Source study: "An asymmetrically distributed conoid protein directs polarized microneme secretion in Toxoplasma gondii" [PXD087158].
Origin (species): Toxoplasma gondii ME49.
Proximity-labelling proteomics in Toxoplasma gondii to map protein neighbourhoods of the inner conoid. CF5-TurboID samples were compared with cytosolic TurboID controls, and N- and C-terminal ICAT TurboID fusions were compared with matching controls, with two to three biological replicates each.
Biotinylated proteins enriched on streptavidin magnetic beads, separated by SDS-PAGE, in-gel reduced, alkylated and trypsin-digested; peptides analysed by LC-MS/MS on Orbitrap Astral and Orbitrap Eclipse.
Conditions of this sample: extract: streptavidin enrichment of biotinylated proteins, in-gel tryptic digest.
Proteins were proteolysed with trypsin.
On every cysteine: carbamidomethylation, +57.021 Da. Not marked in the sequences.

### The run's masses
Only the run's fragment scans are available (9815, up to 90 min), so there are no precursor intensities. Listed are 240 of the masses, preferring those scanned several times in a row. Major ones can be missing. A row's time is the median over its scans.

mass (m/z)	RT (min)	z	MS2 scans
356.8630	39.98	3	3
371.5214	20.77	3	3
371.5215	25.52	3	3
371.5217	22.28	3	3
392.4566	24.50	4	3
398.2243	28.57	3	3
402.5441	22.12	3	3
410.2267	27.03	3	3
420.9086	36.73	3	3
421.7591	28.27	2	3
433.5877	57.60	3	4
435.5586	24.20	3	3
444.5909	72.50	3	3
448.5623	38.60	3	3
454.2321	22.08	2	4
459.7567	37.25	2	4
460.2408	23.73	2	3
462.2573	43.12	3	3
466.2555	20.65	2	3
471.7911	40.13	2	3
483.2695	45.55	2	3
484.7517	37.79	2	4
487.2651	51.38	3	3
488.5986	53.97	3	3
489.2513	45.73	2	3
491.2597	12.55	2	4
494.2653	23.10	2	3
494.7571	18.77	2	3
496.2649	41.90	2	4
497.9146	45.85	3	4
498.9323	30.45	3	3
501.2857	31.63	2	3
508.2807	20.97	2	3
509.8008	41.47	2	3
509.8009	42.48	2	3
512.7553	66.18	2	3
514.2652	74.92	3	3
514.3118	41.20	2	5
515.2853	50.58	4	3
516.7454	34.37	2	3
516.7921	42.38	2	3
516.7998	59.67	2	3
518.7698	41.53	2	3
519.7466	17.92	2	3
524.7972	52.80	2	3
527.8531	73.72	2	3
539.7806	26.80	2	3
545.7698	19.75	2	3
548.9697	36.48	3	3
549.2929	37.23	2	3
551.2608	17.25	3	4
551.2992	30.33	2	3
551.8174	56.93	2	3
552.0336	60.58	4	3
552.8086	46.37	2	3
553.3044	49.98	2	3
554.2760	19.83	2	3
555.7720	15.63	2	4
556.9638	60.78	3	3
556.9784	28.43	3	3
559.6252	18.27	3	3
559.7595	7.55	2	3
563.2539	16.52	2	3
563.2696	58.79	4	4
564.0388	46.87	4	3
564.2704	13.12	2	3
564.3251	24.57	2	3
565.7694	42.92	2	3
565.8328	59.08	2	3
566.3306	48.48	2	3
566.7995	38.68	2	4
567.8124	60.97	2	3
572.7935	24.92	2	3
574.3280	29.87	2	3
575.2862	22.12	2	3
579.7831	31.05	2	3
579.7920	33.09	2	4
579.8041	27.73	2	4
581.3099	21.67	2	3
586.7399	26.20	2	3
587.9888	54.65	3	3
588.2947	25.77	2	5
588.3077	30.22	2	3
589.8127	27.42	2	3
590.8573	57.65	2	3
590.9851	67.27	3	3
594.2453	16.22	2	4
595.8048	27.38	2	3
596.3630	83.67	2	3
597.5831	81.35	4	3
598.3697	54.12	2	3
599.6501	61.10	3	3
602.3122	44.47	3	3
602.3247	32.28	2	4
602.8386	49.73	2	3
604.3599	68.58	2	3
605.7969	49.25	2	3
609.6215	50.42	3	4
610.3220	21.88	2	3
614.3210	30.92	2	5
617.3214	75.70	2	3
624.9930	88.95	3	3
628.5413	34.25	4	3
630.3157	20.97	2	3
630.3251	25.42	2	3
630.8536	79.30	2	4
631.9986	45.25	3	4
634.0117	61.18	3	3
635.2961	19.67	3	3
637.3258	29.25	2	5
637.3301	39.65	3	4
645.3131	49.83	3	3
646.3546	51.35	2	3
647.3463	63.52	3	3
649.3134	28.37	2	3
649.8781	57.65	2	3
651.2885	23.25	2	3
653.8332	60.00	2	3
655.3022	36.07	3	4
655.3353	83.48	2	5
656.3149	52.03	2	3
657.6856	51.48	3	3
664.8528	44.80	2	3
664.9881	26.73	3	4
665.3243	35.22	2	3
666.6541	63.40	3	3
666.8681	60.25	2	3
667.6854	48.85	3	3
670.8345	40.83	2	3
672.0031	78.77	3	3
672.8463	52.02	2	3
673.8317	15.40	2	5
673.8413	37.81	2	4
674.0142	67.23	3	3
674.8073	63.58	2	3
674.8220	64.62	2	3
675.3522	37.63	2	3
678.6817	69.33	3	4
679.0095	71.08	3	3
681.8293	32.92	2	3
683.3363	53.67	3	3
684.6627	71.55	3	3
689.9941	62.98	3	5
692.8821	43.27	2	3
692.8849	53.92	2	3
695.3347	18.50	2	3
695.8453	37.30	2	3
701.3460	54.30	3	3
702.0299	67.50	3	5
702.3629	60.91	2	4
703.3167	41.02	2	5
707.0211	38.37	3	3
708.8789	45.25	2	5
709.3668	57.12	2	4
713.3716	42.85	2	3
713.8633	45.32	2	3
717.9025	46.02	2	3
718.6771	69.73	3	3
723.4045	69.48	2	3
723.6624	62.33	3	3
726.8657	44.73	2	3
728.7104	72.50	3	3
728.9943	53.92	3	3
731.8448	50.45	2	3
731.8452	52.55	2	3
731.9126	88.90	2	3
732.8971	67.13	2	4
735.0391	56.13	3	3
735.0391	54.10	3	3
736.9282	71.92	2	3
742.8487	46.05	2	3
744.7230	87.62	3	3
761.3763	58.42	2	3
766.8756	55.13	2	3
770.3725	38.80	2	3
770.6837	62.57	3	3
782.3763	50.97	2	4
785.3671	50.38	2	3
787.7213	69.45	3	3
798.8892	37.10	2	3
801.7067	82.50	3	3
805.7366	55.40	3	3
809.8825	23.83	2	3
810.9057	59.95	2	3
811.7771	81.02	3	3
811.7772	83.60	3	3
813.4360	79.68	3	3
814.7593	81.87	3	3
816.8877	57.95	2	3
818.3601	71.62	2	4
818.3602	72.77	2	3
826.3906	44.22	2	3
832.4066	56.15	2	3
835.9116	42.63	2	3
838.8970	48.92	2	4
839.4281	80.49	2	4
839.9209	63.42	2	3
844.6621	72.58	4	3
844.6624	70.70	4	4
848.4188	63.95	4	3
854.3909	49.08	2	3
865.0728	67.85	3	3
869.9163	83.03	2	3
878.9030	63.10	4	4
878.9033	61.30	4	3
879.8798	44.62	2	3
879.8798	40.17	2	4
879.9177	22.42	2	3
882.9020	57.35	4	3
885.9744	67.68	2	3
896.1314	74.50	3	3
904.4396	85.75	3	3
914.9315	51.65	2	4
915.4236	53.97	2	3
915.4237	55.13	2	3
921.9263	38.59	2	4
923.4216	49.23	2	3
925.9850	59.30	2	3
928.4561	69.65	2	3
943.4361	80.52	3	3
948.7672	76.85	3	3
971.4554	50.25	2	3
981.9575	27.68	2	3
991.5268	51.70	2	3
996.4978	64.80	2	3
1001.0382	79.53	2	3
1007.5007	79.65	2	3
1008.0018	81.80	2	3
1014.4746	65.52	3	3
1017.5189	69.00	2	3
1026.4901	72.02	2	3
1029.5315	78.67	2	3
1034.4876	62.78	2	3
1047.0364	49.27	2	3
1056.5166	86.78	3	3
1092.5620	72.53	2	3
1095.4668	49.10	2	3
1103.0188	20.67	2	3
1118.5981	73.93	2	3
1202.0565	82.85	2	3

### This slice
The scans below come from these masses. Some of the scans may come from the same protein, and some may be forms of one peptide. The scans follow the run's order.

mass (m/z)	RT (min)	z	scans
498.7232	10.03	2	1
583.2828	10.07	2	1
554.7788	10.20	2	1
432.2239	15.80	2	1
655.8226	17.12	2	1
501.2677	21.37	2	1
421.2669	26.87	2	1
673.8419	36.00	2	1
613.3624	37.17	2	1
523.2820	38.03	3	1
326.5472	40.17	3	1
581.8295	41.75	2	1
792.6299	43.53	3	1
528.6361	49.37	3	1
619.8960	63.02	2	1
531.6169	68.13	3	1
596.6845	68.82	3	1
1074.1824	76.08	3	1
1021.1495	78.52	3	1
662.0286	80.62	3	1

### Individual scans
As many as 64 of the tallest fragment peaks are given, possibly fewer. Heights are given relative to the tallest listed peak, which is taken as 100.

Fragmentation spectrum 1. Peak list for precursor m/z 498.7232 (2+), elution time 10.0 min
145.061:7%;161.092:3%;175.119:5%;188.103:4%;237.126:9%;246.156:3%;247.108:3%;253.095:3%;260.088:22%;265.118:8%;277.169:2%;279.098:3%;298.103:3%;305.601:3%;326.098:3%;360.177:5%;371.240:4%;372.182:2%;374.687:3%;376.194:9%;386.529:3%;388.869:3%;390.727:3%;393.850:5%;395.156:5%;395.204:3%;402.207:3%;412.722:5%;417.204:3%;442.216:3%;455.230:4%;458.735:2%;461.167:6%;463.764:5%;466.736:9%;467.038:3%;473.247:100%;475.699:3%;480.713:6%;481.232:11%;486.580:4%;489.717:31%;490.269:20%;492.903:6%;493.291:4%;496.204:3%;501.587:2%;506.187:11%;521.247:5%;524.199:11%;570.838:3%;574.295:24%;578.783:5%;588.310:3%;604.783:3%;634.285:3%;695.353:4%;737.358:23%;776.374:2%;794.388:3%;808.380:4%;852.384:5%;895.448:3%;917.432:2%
Annotated peaks: b2 145.061 | y1 175.119 | y5(2+) 237.126 | int. YT-H2O 247.108 | b3 260.088 | int. YT 265.118 | int. DY 279.098 | y7-H2O(2+) 360.177 | y4 376.194 | y5 473.247 | p-H2O(2+) 489.717 | a5 496.204 | b5-H2O 506.187 | b5 524.199 | y6 574.295 | y7 737.358 | y8 852.384
Top hit: SGDYTPSGGR
ID confidence: 99%

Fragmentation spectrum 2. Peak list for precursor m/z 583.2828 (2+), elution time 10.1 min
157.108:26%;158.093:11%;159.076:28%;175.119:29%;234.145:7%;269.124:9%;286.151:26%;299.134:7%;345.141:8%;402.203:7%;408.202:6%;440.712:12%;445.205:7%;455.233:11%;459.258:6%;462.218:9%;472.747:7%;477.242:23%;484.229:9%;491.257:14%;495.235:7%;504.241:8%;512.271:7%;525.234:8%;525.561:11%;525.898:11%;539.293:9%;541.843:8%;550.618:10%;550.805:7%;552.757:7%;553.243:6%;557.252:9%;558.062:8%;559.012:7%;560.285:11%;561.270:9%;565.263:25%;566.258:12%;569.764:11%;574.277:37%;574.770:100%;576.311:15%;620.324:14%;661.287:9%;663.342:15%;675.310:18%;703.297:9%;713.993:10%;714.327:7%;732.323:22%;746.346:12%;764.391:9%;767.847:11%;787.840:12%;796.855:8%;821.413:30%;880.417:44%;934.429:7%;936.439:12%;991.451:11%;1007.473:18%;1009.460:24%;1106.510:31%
Annotated peaks: y1-H2O 157.108 | y1-NH3 158.093 | y1 175.119 | b2-NH3 269.124 | b2 286.151 | y8(2+) 440.712 | y5 491.257 | p-H2O(2+) 574.277 | p-NH3(2+) 574.770 | b5 675.310 | b6 746.346 | y8 880.417 | b8 934.429 | b9 991.451 | y9 1009.460
Top hit: REPYEATSGR
ID confidence: 99%

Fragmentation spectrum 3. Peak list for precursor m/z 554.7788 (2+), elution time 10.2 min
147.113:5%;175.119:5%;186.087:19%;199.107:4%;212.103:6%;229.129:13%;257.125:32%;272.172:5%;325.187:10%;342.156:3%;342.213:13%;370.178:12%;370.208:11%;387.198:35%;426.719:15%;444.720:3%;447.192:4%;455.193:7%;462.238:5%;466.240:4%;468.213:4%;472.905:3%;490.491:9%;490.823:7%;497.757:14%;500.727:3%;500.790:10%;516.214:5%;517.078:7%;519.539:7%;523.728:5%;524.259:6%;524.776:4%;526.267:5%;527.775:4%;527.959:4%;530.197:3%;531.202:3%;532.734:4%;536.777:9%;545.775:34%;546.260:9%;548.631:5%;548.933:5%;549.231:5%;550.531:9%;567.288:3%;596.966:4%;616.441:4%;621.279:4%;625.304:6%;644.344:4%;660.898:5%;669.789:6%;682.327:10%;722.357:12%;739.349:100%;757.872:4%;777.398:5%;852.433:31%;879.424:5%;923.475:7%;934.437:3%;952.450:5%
Annotated peaks: y1 175.119 | b3 186.087 | a4 229.129 | b4 257.125 | a5 342.213 | y7(2+) 370.178 | b5 370.208 | y3 387.198 | y8(2+) 426.719 | y9(2+) 462.238 | b7-H2O 466.240 | y10(2+) 497.757 | y4 524.259 | y11(2+) 526.267 | p-H2O(2+) 545.775 | p-NH3(2+) 546.260 | b8-H2O 567.288 | y5 625.304 | y6 682.327 | b9 722.357 | y7 739.349 | y8 852.433 | y9 923.475 | b11 934.437
Top hit: GGAALGGTHPDR
ID confidence: 99%

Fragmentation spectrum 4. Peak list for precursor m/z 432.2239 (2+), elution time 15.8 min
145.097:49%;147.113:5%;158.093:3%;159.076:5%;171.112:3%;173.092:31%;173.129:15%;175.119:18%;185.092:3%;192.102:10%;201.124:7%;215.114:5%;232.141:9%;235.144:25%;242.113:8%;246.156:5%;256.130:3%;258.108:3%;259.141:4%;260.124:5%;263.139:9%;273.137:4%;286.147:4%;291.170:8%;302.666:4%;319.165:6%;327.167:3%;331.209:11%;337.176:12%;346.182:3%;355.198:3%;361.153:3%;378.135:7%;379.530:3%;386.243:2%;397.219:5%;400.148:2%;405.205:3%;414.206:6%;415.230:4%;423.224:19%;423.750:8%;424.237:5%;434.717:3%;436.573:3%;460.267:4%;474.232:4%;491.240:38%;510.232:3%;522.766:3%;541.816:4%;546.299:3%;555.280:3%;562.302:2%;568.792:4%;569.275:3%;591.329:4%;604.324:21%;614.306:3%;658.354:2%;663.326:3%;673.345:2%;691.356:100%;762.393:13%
Annotated peaks: a2 145.097 | y1-NH3 158.093 | int. AS 159.076 | b2 173.092 | int. SL-CO 173.129 | y1 175.119 | int. SL 201.124 | y2-NH3 215.114 | y2 232.141 | b3-H2O 242.113 | b3 260.124 | y5(2+) 302.666 | y3 331.209 | y6-H2O(2+) 337.176 | y6(2+) 346.182 | b4-H2O 355.198 | int. SLC 361.153 | y4 491.240 | y5 604.324 | y6-H2O 673.345 | y6 691.356 | y7 762.393
Top hit: TASLCVGR
ID confidence: 99%

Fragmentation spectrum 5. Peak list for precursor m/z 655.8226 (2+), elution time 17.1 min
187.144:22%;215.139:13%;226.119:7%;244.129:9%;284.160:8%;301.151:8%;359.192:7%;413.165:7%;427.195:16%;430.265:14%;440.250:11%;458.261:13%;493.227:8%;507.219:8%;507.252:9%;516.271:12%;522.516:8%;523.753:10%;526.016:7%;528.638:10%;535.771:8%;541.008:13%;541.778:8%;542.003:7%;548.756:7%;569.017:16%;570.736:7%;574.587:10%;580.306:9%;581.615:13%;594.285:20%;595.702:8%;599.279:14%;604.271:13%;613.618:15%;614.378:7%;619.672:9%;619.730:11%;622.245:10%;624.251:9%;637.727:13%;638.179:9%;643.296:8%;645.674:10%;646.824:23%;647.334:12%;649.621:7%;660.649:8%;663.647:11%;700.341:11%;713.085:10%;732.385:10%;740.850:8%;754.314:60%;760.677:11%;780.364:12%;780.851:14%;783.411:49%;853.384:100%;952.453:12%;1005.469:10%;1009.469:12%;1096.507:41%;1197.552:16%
Annotated peaks: a2 187.144 | b2 215.139 | int. SGV-H2O 226.119 | int. SGV 244.129 | b3-H2O 284.160 | b4 359.192 | y8(2+) 427.195 | a5 430.265 | b5-H2O 440.250 | b5 458.261 | y5 507.252 | y11(2+) 548.756 | y6 594.285 | y12(2+) 599.279 | y7 754.314 | y8 853.384 | y9 952.453 | y10 1009.469 | y11 1096.507 | y12 1197.552
Top hit: LTSGVVCSSASSR
ID confidence: 99%

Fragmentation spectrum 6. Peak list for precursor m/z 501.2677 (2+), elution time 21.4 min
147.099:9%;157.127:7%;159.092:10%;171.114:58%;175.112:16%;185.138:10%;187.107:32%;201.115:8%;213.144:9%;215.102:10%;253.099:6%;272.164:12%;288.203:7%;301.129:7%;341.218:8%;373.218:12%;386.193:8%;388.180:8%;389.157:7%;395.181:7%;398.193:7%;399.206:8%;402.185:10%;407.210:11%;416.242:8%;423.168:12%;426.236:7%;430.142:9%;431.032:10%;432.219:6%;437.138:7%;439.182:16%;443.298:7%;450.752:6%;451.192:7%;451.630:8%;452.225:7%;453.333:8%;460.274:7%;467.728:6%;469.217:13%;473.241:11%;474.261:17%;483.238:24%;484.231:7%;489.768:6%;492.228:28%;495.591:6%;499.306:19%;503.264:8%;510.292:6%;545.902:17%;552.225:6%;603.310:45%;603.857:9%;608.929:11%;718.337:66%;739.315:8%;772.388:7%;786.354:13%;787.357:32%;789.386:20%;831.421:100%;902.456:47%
Annotated peaks: b2 171.114 | y3 373.218 | y7-H2O(2+) 407.210 | y4 474.261 | y5 603.310 | y6 718.337 | y7 831.421 | y8 902.456
Top hit: VALDETTPR
ID confidence: 99%

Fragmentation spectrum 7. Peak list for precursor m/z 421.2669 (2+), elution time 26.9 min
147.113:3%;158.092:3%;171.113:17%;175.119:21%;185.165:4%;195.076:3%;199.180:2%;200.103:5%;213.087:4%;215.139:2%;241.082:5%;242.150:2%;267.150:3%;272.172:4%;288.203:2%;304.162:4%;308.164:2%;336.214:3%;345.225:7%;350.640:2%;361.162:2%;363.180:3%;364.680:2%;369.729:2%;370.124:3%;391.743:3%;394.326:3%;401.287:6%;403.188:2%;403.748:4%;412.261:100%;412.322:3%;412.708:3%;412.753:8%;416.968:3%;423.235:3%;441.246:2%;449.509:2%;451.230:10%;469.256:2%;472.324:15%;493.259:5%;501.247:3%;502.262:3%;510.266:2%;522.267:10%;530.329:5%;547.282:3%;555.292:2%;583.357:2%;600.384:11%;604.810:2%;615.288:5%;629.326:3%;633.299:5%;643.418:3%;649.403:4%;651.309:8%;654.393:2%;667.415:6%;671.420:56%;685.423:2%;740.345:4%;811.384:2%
Annotated peaks: y1-NH3 158.092 | b2 171.113 | y1 175.119 | int. AQ 200.103 | b3 242.150 | y2 288.203 | y6(2+) 336.214 | y3 401.287 | p-H2O(2+) 412.261 | p-NH3(2+) 412.753 | b5-H2O 423.235 | b5 441.246 | y4 472.324 | y5-NH3 583.357 | y5 600.384 | b7-H2O 649.403 | y6-NH3 654.393 | b7 667.415 | y6 671.420
Top hit: AVAQALLR
ID confidence: 99%

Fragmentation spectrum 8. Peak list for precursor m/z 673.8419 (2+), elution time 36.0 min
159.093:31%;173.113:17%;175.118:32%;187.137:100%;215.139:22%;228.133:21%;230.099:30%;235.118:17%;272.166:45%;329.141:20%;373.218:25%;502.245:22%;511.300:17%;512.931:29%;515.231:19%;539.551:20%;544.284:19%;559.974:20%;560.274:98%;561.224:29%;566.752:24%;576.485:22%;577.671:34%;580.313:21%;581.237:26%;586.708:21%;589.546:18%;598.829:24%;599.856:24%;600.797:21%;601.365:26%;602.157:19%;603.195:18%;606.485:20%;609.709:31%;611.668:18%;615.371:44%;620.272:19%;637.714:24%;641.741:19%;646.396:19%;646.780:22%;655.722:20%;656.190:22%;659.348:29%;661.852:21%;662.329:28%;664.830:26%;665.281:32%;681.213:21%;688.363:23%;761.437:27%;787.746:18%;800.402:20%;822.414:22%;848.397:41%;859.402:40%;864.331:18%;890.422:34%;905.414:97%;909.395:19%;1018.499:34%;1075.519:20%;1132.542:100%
Annotated peaks: y1 175.118 | b2 215.139 | int. LGG 228.133 | b3 272.166 | y3 373.218 | p-H2O(2+) 664.830 | y6 688.363 | y7 848.397 | y8 905.414 | y9 1018.499 | b11 1075.519 | y11 1132.542
Top hit: TLGGLGCSVETPR
ID confidence: 99%

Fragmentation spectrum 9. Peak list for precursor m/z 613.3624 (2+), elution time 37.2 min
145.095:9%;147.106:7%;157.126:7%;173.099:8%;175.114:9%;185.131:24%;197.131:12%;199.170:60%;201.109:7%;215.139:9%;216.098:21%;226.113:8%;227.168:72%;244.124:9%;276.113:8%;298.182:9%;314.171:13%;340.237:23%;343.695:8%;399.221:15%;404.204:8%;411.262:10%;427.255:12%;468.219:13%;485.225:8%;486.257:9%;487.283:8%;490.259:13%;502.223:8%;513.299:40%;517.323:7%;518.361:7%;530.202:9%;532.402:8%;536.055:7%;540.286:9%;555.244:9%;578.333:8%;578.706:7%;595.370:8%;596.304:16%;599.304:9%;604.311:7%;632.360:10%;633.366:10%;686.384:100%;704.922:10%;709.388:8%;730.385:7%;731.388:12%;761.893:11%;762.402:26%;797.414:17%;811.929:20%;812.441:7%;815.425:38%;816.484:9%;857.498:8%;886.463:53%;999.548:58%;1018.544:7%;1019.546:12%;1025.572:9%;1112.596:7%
Annotated peaks: int. LAE 314.171 | y6(2+) 343.695 | int. LLAE 427.255 | y4 490.259 | y6 686.384 | y7-H2O 797.414 | y7 815.425 | y8 886.463 | y9 999.548
Top hit: LLLAEPVSQQK
ID confidence: 99%

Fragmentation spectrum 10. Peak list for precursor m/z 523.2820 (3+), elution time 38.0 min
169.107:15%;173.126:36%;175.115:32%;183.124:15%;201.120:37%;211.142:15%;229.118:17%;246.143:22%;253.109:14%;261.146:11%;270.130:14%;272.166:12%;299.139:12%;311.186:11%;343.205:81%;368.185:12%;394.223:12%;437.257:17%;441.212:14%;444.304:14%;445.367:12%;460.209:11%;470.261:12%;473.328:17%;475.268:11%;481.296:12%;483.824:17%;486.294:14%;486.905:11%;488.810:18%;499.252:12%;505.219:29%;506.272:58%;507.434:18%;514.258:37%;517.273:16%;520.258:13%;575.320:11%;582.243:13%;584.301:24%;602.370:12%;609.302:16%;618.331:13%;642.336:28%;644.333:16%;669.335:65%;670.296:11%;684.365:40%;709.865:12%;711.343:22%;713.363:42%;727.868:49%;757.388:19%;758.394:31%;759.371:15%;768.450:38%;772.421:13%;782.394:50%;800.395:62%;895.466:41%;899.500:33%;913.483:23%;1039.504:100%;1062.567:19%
Annotated peaks: a2 173.126 | b2 201.120 | y3 343.205 | y4 506.272 | p-H2O(3+) 517.273 | y9(2+) 520.258 | y10(2+) 584.301 | y5 669.335 | y12(2+) 684.365 | y13(2+) 727.868 | b8 768.450 | b9 899.500 | y9 1039.504 | b10 1062.567
Top hit: LSSLKPAAMYYPAR
ID confidence: 99%

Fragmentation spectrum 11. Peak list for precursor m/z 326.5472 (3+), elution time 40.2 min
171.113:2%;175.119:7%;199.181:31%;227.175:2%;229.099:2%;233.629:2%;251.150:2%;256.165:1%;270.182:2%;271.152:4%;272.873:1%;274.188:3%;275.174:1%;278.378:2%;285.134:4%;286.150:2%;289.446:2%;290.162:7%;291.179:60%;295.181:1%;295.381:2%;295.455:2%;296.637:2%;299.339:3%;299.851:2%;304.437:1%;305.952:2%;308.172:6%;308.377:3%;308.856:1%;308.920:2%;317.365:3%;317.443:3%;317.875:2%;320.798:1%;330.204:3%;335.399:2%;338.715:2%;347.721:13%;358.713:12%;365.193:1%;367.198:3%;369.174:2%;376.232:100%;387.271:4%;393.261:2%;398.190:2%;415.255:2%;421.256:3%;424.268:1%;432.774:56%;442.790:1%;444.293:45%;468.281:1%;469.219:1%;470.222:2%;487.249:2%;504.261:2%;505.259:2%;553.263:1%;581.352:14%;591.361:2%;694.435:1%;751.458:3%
Annotated peaks: int. LG 171.113 | y1 175.119 | a2 199.181 | b2 227.175 | int. LH 251.150 | int. GLV 270.182 | y2 274.188 | y5(2+) 291.179 | int. GLH 308.172 | y6(2+) 347.721 | int. GLHG 365.193 | y7(2+) 376.232 | y3 387.271 | int. LGLH 421.256 | y8(2+) 432.774 | y4 444.293 | y5 581.352 | b6 591.361 | y6 694.435 | y7 751.458
Top hit: LLGLHGLVR
ID confidence: 99%

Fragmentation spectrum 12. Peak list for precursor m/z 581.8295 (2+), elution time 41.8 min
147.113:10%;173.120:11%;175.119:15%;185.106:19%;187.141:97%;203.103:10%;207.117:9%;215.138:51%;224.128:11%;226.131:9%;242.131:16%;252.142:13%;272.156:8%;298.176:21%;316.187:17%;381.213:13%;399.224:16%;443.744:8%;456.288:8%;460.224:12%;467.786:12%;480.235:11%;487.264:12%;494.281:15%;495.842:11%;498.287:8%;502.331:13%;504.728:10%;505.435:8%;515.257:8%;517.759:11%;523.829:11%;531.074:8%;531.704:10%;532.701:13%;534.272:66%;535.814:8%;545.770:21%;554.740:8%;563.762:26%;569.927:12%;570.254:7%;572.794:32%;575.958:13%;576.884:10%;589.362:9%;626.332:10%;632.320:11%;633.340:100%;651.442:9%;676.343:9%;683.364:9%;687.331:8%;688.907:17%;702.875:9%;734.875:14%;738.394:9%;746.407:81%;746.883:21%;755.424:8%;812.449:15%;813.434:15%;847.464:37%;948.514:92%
Annotated peaks: y1 147.113 | a2 187.141 | int. TT 203.103 | b2 215.138 | b3-H2O 298.176 | b3 316.187 | b4-H2O 399.224 | y4-NH3 460.224 | y5 534.272 | y6 633.340 | y8 847.464 | y9 948.514
Top hit: TLTTIVGGCIK
ID confidence: 99%

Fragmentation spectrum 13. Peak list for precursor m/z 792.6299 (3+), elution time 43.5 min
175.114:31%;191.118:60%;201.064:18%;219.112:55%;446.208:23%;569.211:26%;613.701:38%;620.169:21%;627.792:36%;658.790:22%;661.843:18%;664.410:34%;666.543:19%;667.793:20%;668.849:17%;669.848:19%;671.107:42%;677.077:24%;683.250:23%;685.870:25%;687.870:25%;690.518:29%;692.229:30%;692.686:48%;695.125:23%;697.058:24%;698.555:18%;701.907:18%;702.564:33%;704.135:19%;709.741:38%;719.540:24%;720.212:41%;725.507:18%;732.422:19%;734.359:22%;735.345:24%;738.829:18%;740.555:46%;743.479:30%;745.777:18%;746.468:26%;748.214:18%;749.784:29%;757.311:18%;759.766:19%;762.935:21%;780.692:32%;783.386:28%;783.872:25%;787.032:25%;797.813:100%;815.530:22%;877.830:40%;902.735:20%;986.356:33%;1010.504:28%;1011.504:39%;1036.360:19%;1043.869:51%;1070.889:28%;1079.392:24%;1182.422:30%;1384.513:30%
Annotated peaks: a2 191.118 | b2 219.112 | y13(2+) 797.813 | y14(2+) 877.830 | y16(2+) 986.356 | y7-H2O 1036.360 | b18(2+) 1043.869 | y18(2+) 1079.392 | y9 1182.422
Top hit: AFADGCCPLSDGACCFCHDR
ID confidence: 90%

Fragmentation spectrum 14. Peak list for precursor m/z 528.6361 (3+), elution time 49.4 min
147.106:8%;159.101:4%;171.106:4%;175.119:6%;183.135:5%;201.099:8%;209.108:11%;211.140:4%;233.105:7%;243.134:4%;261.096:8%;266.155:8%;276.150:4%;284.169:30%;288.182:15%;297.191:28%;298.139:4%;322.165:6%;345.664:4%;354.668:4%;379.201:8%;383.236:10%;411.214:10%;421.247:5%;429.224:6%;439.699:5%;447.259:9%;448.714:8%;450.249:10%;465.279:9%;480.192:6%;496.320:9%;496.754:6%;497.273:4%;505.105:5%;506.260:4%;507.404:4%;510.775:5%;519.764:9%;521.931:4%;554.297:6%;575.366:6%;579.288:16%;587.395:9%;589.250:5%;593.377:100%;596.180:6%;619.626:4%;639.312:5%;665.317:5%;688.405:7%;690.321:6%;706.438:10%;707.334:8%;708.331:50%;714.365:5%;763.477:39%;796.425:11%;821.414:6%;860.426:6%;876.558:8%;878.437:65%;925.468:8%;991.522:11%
Annotated peaks: int. EL 243.134 | y2 284.169 | y5(2+) 297.191 | b7-H2O(2+) 345.664 | b7(2+) 354.668 | y3 383.236 | b8(2+) 411.214 | b5 450.249 | y4 496.320 | b6 579.288 | y5 593.377 | y13(2+) 688.405 | b7-H2O 690.321 | b7 708.331 | y7 763.477 | b8 821.414 | b9-H2O 860.426 | y8 876.558 | b9 878.437 | b10 991.522
Top hit: AHGLAEELGLPLVHK
ID confidence: 99%

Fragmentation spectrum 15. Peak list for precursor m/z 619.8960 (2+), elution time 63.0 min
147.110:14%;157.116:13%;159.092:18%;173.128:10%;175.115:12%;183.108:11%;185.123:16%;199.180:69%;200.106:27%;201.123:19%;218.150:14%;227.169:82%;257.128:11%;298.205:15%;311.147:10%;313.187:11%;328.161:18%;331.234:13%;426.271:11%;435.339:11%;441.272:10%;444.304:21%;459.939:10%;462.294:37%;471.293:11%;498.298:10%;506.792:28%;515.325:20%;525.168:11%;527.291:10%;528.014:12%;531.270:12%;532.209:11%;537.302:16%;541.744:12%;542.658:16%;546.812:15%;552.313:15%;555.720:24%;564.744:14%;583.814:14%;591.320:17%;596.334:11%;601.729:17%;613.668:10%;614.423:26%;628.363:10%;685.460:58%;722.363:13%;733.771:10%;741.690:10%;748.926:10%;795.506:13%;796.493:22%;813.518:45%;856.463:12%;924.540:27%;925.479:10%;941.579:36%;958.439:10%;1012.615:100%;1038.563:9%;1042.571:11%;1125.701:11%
Annotated peaks: y1 147.110 | a2 199.180 | y2-NH3 201.123 | y2 218.150 | int. LAQ 313.187 | int. AQQ 328.161 | y3 331.234 | b4 426.271 | y9(2+) 471.293 | y10-NH3(2+) 498.298 | b5-NH3 537.302 | y6 614.423 | y7 685.460 | y8-NH3 796.493 | y8 813.518 | y9 941.579 | y10 1012.615 | y11 1125.701
Top hit: LLAQQAVALLAK
ID confidence: 99%

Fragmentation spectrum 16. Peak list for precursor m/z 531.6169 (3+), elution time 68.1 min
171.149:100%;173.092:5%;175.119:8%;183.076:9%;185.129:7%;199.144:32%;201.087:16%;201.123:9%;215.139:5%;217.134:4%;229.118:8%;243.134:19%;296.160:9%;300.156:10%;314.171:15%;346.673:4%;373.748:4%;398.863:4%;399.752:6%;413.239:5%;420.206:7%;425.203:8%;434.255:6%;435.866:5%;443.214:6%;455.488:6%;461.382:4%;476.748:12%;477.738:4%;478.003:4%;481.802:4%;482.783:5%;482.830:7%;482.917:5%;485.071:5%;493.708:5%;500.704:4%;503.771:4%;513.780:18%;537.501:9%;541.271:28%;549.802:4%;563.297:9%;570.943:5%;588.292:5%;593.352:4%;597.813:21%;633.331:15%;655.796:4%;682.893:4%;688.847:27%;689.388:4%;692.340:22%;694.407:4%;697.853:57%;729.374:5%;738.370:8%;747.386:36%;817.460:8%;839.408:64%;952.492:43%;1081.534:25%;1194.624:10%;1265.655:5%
Annotated peaks: a2 171.149 | int. EA-CO 173.092 | y1 175.119 | int. EA-H2O 183.076 | int. AL 185.129 | b2 199.144 | int. EA 201.087 | int. VE-CO 201.123 | int. LE-CO 215.139 | int. VE 229.118 | int. LE 243.134 | int. EAL-H2O 296.160 | int. VEA 300.156 | int. EAL 314.171 | y5(2+) 346.673 | int. VEAL 413.239 | y6(2+) 420.206 | y3 434.255 | int. EALE 443.214 | y7(2+) 476.748 | y8(2+) 541.271 | y4 563.297 | y9(2+) 597.813 | y10(2+) 633.331 | y11-H2O(2+) 688.847 | y5 692.340 | y11(2+) 697.853 | y12(2+) 747.386 | y6 839.408 | y7 952.492 | y8 1081.534 | y9 1194.624 | y10 1265.655
Top hit: VVEALELFEEMKR
ID confidence: 99%

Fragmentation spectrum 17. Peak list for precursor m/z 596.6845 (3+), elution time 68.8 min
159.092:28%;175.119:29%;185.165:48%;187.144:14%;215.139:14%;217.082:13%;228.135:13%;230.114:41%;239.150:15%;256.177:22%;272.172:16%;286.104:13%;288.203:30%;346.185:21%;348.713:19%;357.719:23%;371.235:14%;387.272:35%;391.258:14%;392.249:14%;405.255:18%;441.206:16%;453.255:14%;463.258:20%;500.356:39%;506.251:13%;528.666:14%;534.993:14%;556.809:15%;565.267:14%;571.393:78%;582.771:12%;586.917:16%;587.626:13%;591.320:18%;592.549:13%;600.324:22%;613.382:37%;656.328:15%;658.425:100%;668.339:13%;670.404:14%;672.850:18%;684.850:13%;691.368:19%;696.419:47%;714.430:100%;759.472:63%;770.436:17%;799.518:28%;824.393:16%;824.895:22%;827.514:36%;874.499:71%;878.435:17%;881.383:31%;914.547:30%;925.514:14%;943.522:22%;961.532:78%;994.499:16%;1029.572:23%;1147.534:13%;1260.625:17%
Annotated peaks: y1 175.119 | int. LT-CO 187.144 | int. LT 215.139 | int. DT 217.082 | b2-NH3 239.150 | b2 256.177 | y2 288.203 | b6-H2O(2+) 348.713 | b6(2+) 357.719 | y7-H2O(2+) 371.235 | y3 387.272 | b7-H2O(2+) 405.255 | y4 500.356 | b10-H2O(2+) 556.809 | y5 571.393 | b11-H2O(2+) 600.324 | b5 613.382 | y6 658.425 | b6-H2O 696.419 | b6 714.430 | y7 759.472 | a7 799.518 | b7 827.514 | y8 874.499 | b8 914.547 | y9-H2O 943.522 | y9 961.532 | b9 1029.572
Top hit: VRPFLTLSDTSALVLR
ID confidence: 99%

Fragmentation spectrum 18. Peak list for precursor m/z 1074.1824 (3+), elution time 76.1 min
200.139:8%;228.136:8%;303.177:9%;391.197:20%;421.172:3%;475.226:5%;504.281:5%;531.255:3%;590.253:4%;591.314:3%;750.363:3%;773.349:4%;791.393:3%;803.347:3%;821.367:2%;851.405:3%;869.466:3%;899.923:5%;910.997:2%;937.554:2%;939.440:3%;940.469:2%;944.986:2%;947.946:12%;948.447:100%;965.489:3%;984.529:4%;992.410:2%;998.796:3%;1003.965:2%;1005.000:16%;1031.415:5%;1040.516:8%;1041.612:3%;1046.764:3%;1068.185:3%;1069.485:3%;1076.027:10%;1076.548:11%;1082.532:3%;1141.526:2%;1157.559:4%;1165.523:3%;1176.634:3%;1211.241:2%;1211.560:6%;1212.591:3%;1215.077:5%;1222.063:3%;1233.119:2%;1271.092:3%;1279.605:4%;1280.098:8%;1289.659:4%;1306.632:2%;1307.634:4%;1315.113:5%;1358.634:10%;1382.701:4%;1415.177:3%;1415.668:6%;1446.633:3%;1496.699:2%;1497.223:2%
Annotated peaks: no assignments
Top hit: no peptide assigned

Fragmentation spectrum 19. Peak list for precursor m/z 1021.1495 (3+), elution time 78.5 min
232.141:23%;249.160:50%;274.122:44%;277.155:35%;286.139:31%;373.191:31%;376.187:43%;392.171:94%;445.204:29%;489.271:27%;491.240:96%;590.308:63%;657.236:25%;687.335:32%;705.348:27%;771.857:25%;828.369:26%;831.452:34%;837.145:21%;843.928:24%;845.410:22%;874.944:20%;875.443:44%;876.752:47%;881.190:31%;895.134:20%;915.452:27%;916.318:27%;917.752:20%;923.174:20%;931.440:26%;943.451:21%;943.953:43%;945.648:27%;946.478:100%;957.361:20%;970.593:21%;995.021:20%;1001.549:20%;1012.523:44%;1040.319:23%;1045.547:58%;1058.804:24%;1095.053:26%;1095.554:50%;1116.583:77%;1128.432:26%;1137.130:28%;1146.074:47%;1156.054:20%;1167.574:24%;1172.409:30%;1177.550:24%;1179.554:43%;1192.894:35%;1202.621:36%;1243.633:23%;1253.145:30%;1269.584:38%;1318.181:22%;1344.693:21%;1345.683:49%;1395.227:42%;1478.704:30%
Annotated peaks: y2 232.141 | int. AVD 286.139 | b3 376.187 | y3 392.171 | b4 489.271 | y4 491.240 | y5 590.308 | int. PEGEED 657.236 | b6-H2O 687.335 | b6 705.348 | y7 831.452 | b8 931.440 | y17(2+) 943.451 | y17(2+) M+1 943.953 | y8 946.478 | y9 1045.547 | y10 1116.583 | y12 1344.693
Top hit: VFELESPETGSPEGEEDLAVDQLVVCGR
ID confidence: 99%

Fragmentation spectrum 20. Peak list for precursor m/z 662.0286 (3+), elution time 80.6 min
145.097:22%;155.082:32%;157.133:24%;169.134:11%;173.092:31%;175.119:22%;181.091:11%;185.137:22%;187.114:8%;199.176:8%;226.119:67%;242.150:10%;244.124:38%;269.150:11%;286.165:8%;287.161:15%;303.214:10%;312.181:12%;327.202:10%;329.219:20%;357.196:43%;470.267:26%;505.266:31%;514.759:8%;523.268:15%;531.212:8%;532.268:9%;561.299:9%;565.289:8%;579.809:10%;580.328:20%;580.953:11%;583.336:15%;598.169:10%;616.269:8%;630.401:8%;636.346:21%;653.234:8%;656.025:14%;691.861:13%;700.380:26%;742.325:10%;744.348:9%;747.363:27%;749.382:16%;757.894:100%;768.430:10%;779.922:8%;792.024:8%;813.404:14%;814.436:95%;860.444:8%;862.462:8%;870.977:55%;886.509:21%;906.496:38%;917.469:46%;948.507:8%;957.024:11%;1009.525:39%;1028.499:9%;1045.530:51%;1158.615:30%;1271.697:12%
Annotated peaks: a2 145.097 | b2-H2O 155.082 | b2 173.092 | y1 175.119 | b3-H2O 226.119 | int. QL 242.150 | y2 303.214 | y9-NH3(2+) 514.759 | y9(2+) 523.268 | y4 561.299 | y10(2+) 579.809 | y11(2+) 636.346 | p-H2O(3+) 656.025 | y12-NH3(2+) 691.861 | y12(2+) 700.380 | y6 747.363 | y13-NH3(2+) 749.382 | y13(2+) 757.894 | y14(2+) 814.436 | y7 860.444 | y15-NH3(2+) 862.462 | y15(2+) 870.977 | y16(2+) 906.496 | y8 917.469 | y17-NH3(2+) 948.507 | y17(2+) 957.024 | y9-NH3 1028.499 | y9 1045.530 | y10 1158.615 | y11 1271.697
Top hit: ATALLDQLLQGLGEEEKR
ID confidence: 99%

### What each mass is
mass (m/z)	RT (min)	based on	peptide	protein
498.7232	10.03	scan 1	SGDYTPSGGR	C3H1-type domain-containing protein (A0A125YVV8)
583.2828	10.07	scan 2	REPYEATSGR	C3H1-type domain-containing protein (A0A125YVV8)
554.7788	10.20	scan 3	GGAALGGTHPDR	C3H1-type domain-containing protein (A0A125YVV8)
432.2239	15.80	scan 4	TASLCVGR	C3H1-type domain-containing protein (A0A125YVV8)
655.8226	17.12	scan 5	LTSGVVCSSASSR	Uncharacterized protein (S8G538)
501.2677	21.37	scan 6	VALDETTPR	Uncharacterized protein (S8F0Z2)
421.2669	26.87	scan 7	AVAQALLR	Uncharacterized protein (S8F0Z2)
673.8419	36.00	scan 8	TLGGLGCSVETPR	C3H1-type domain-containing protein (A0A125YVV8)
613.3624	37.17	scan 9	LLLAEPVSQQK	Uncharacterized protein (S8G538)
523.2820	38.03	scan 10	LSSLKPAAMYYPAR	C3H1-type domain-containing protein (A0A125YVV8)
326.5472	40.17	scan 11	LLGLHGLVR	Uncharacterized protein (S8F0Z2)
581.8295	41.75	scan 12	TLTTIVGGCIK	Pentatricopeptide repeat domain-containing protein (S8FAS9)
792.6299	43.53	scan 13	AFADGCCPLSDGACCFCHDR	C3H1-type domain-containing protein (A0A125YVV8)
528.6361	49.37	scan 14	AHGLAEELGLPLVHK	Pentatricopeptide repeat domain-containing protein (S8FAS9)
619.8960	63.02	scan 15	LLAQQAVALLAK	Uncharacterized protein (S8F0Z2)
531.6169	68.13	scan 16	VVEALELFEEMKR	Pentatricopeptide repeat domain-containing protein (S8FAS9)
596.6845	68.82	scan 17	VRPFLTLSDTSALVLR	Pentatricopeptide repeat domain-containing protein (S8FAS9)
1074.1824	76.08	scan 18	unassigned	-
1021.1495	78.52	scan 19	VFELESPETGSPEGEEDLAVDQLVVCGR	Uncharacterized protein (S8F0Z2)
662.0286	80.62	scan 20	ATALLDQLLQGLGEEEKR	Pentatricopeptide repeat domain-containing protein (S8FAS9)

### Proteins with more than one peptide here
- Scans 1, 2, 3, 4, 8, 10 and 13: 7 peptides of C3H1-type domain-containing protein (TGME49_212220, A0A125YVV8). These scans cover residues 74-83, 362-369, 438-457, 464-487, 544-555 and 661-673 of its 981 residues.
- Scans 5 and 9: 2 peptides of Uncharacterized protein (TGME49_235360, S8G538). These scans cover residues 165-177 and 264-274 of its 279 residues.
- Scans 6, 7, 11, 15 and 19: 5 peptides of Uncharacterized protein (TGME49_226660, S8F0Z2). These scans cover residues 306-333, 560-568, 819-827, 2722-2729 and 3046-3057 of its 3735 residues.
- Scans 12, 14, 16, 17 and 20: 5 peptides of Pentatricopeptide repeat domain-containing protein (TGME49_252210, S8FAS9). These scans cover residues 25-42, 417-432, 1029-1041, 1262-1272 and 1330-1344 of its 1904 residues.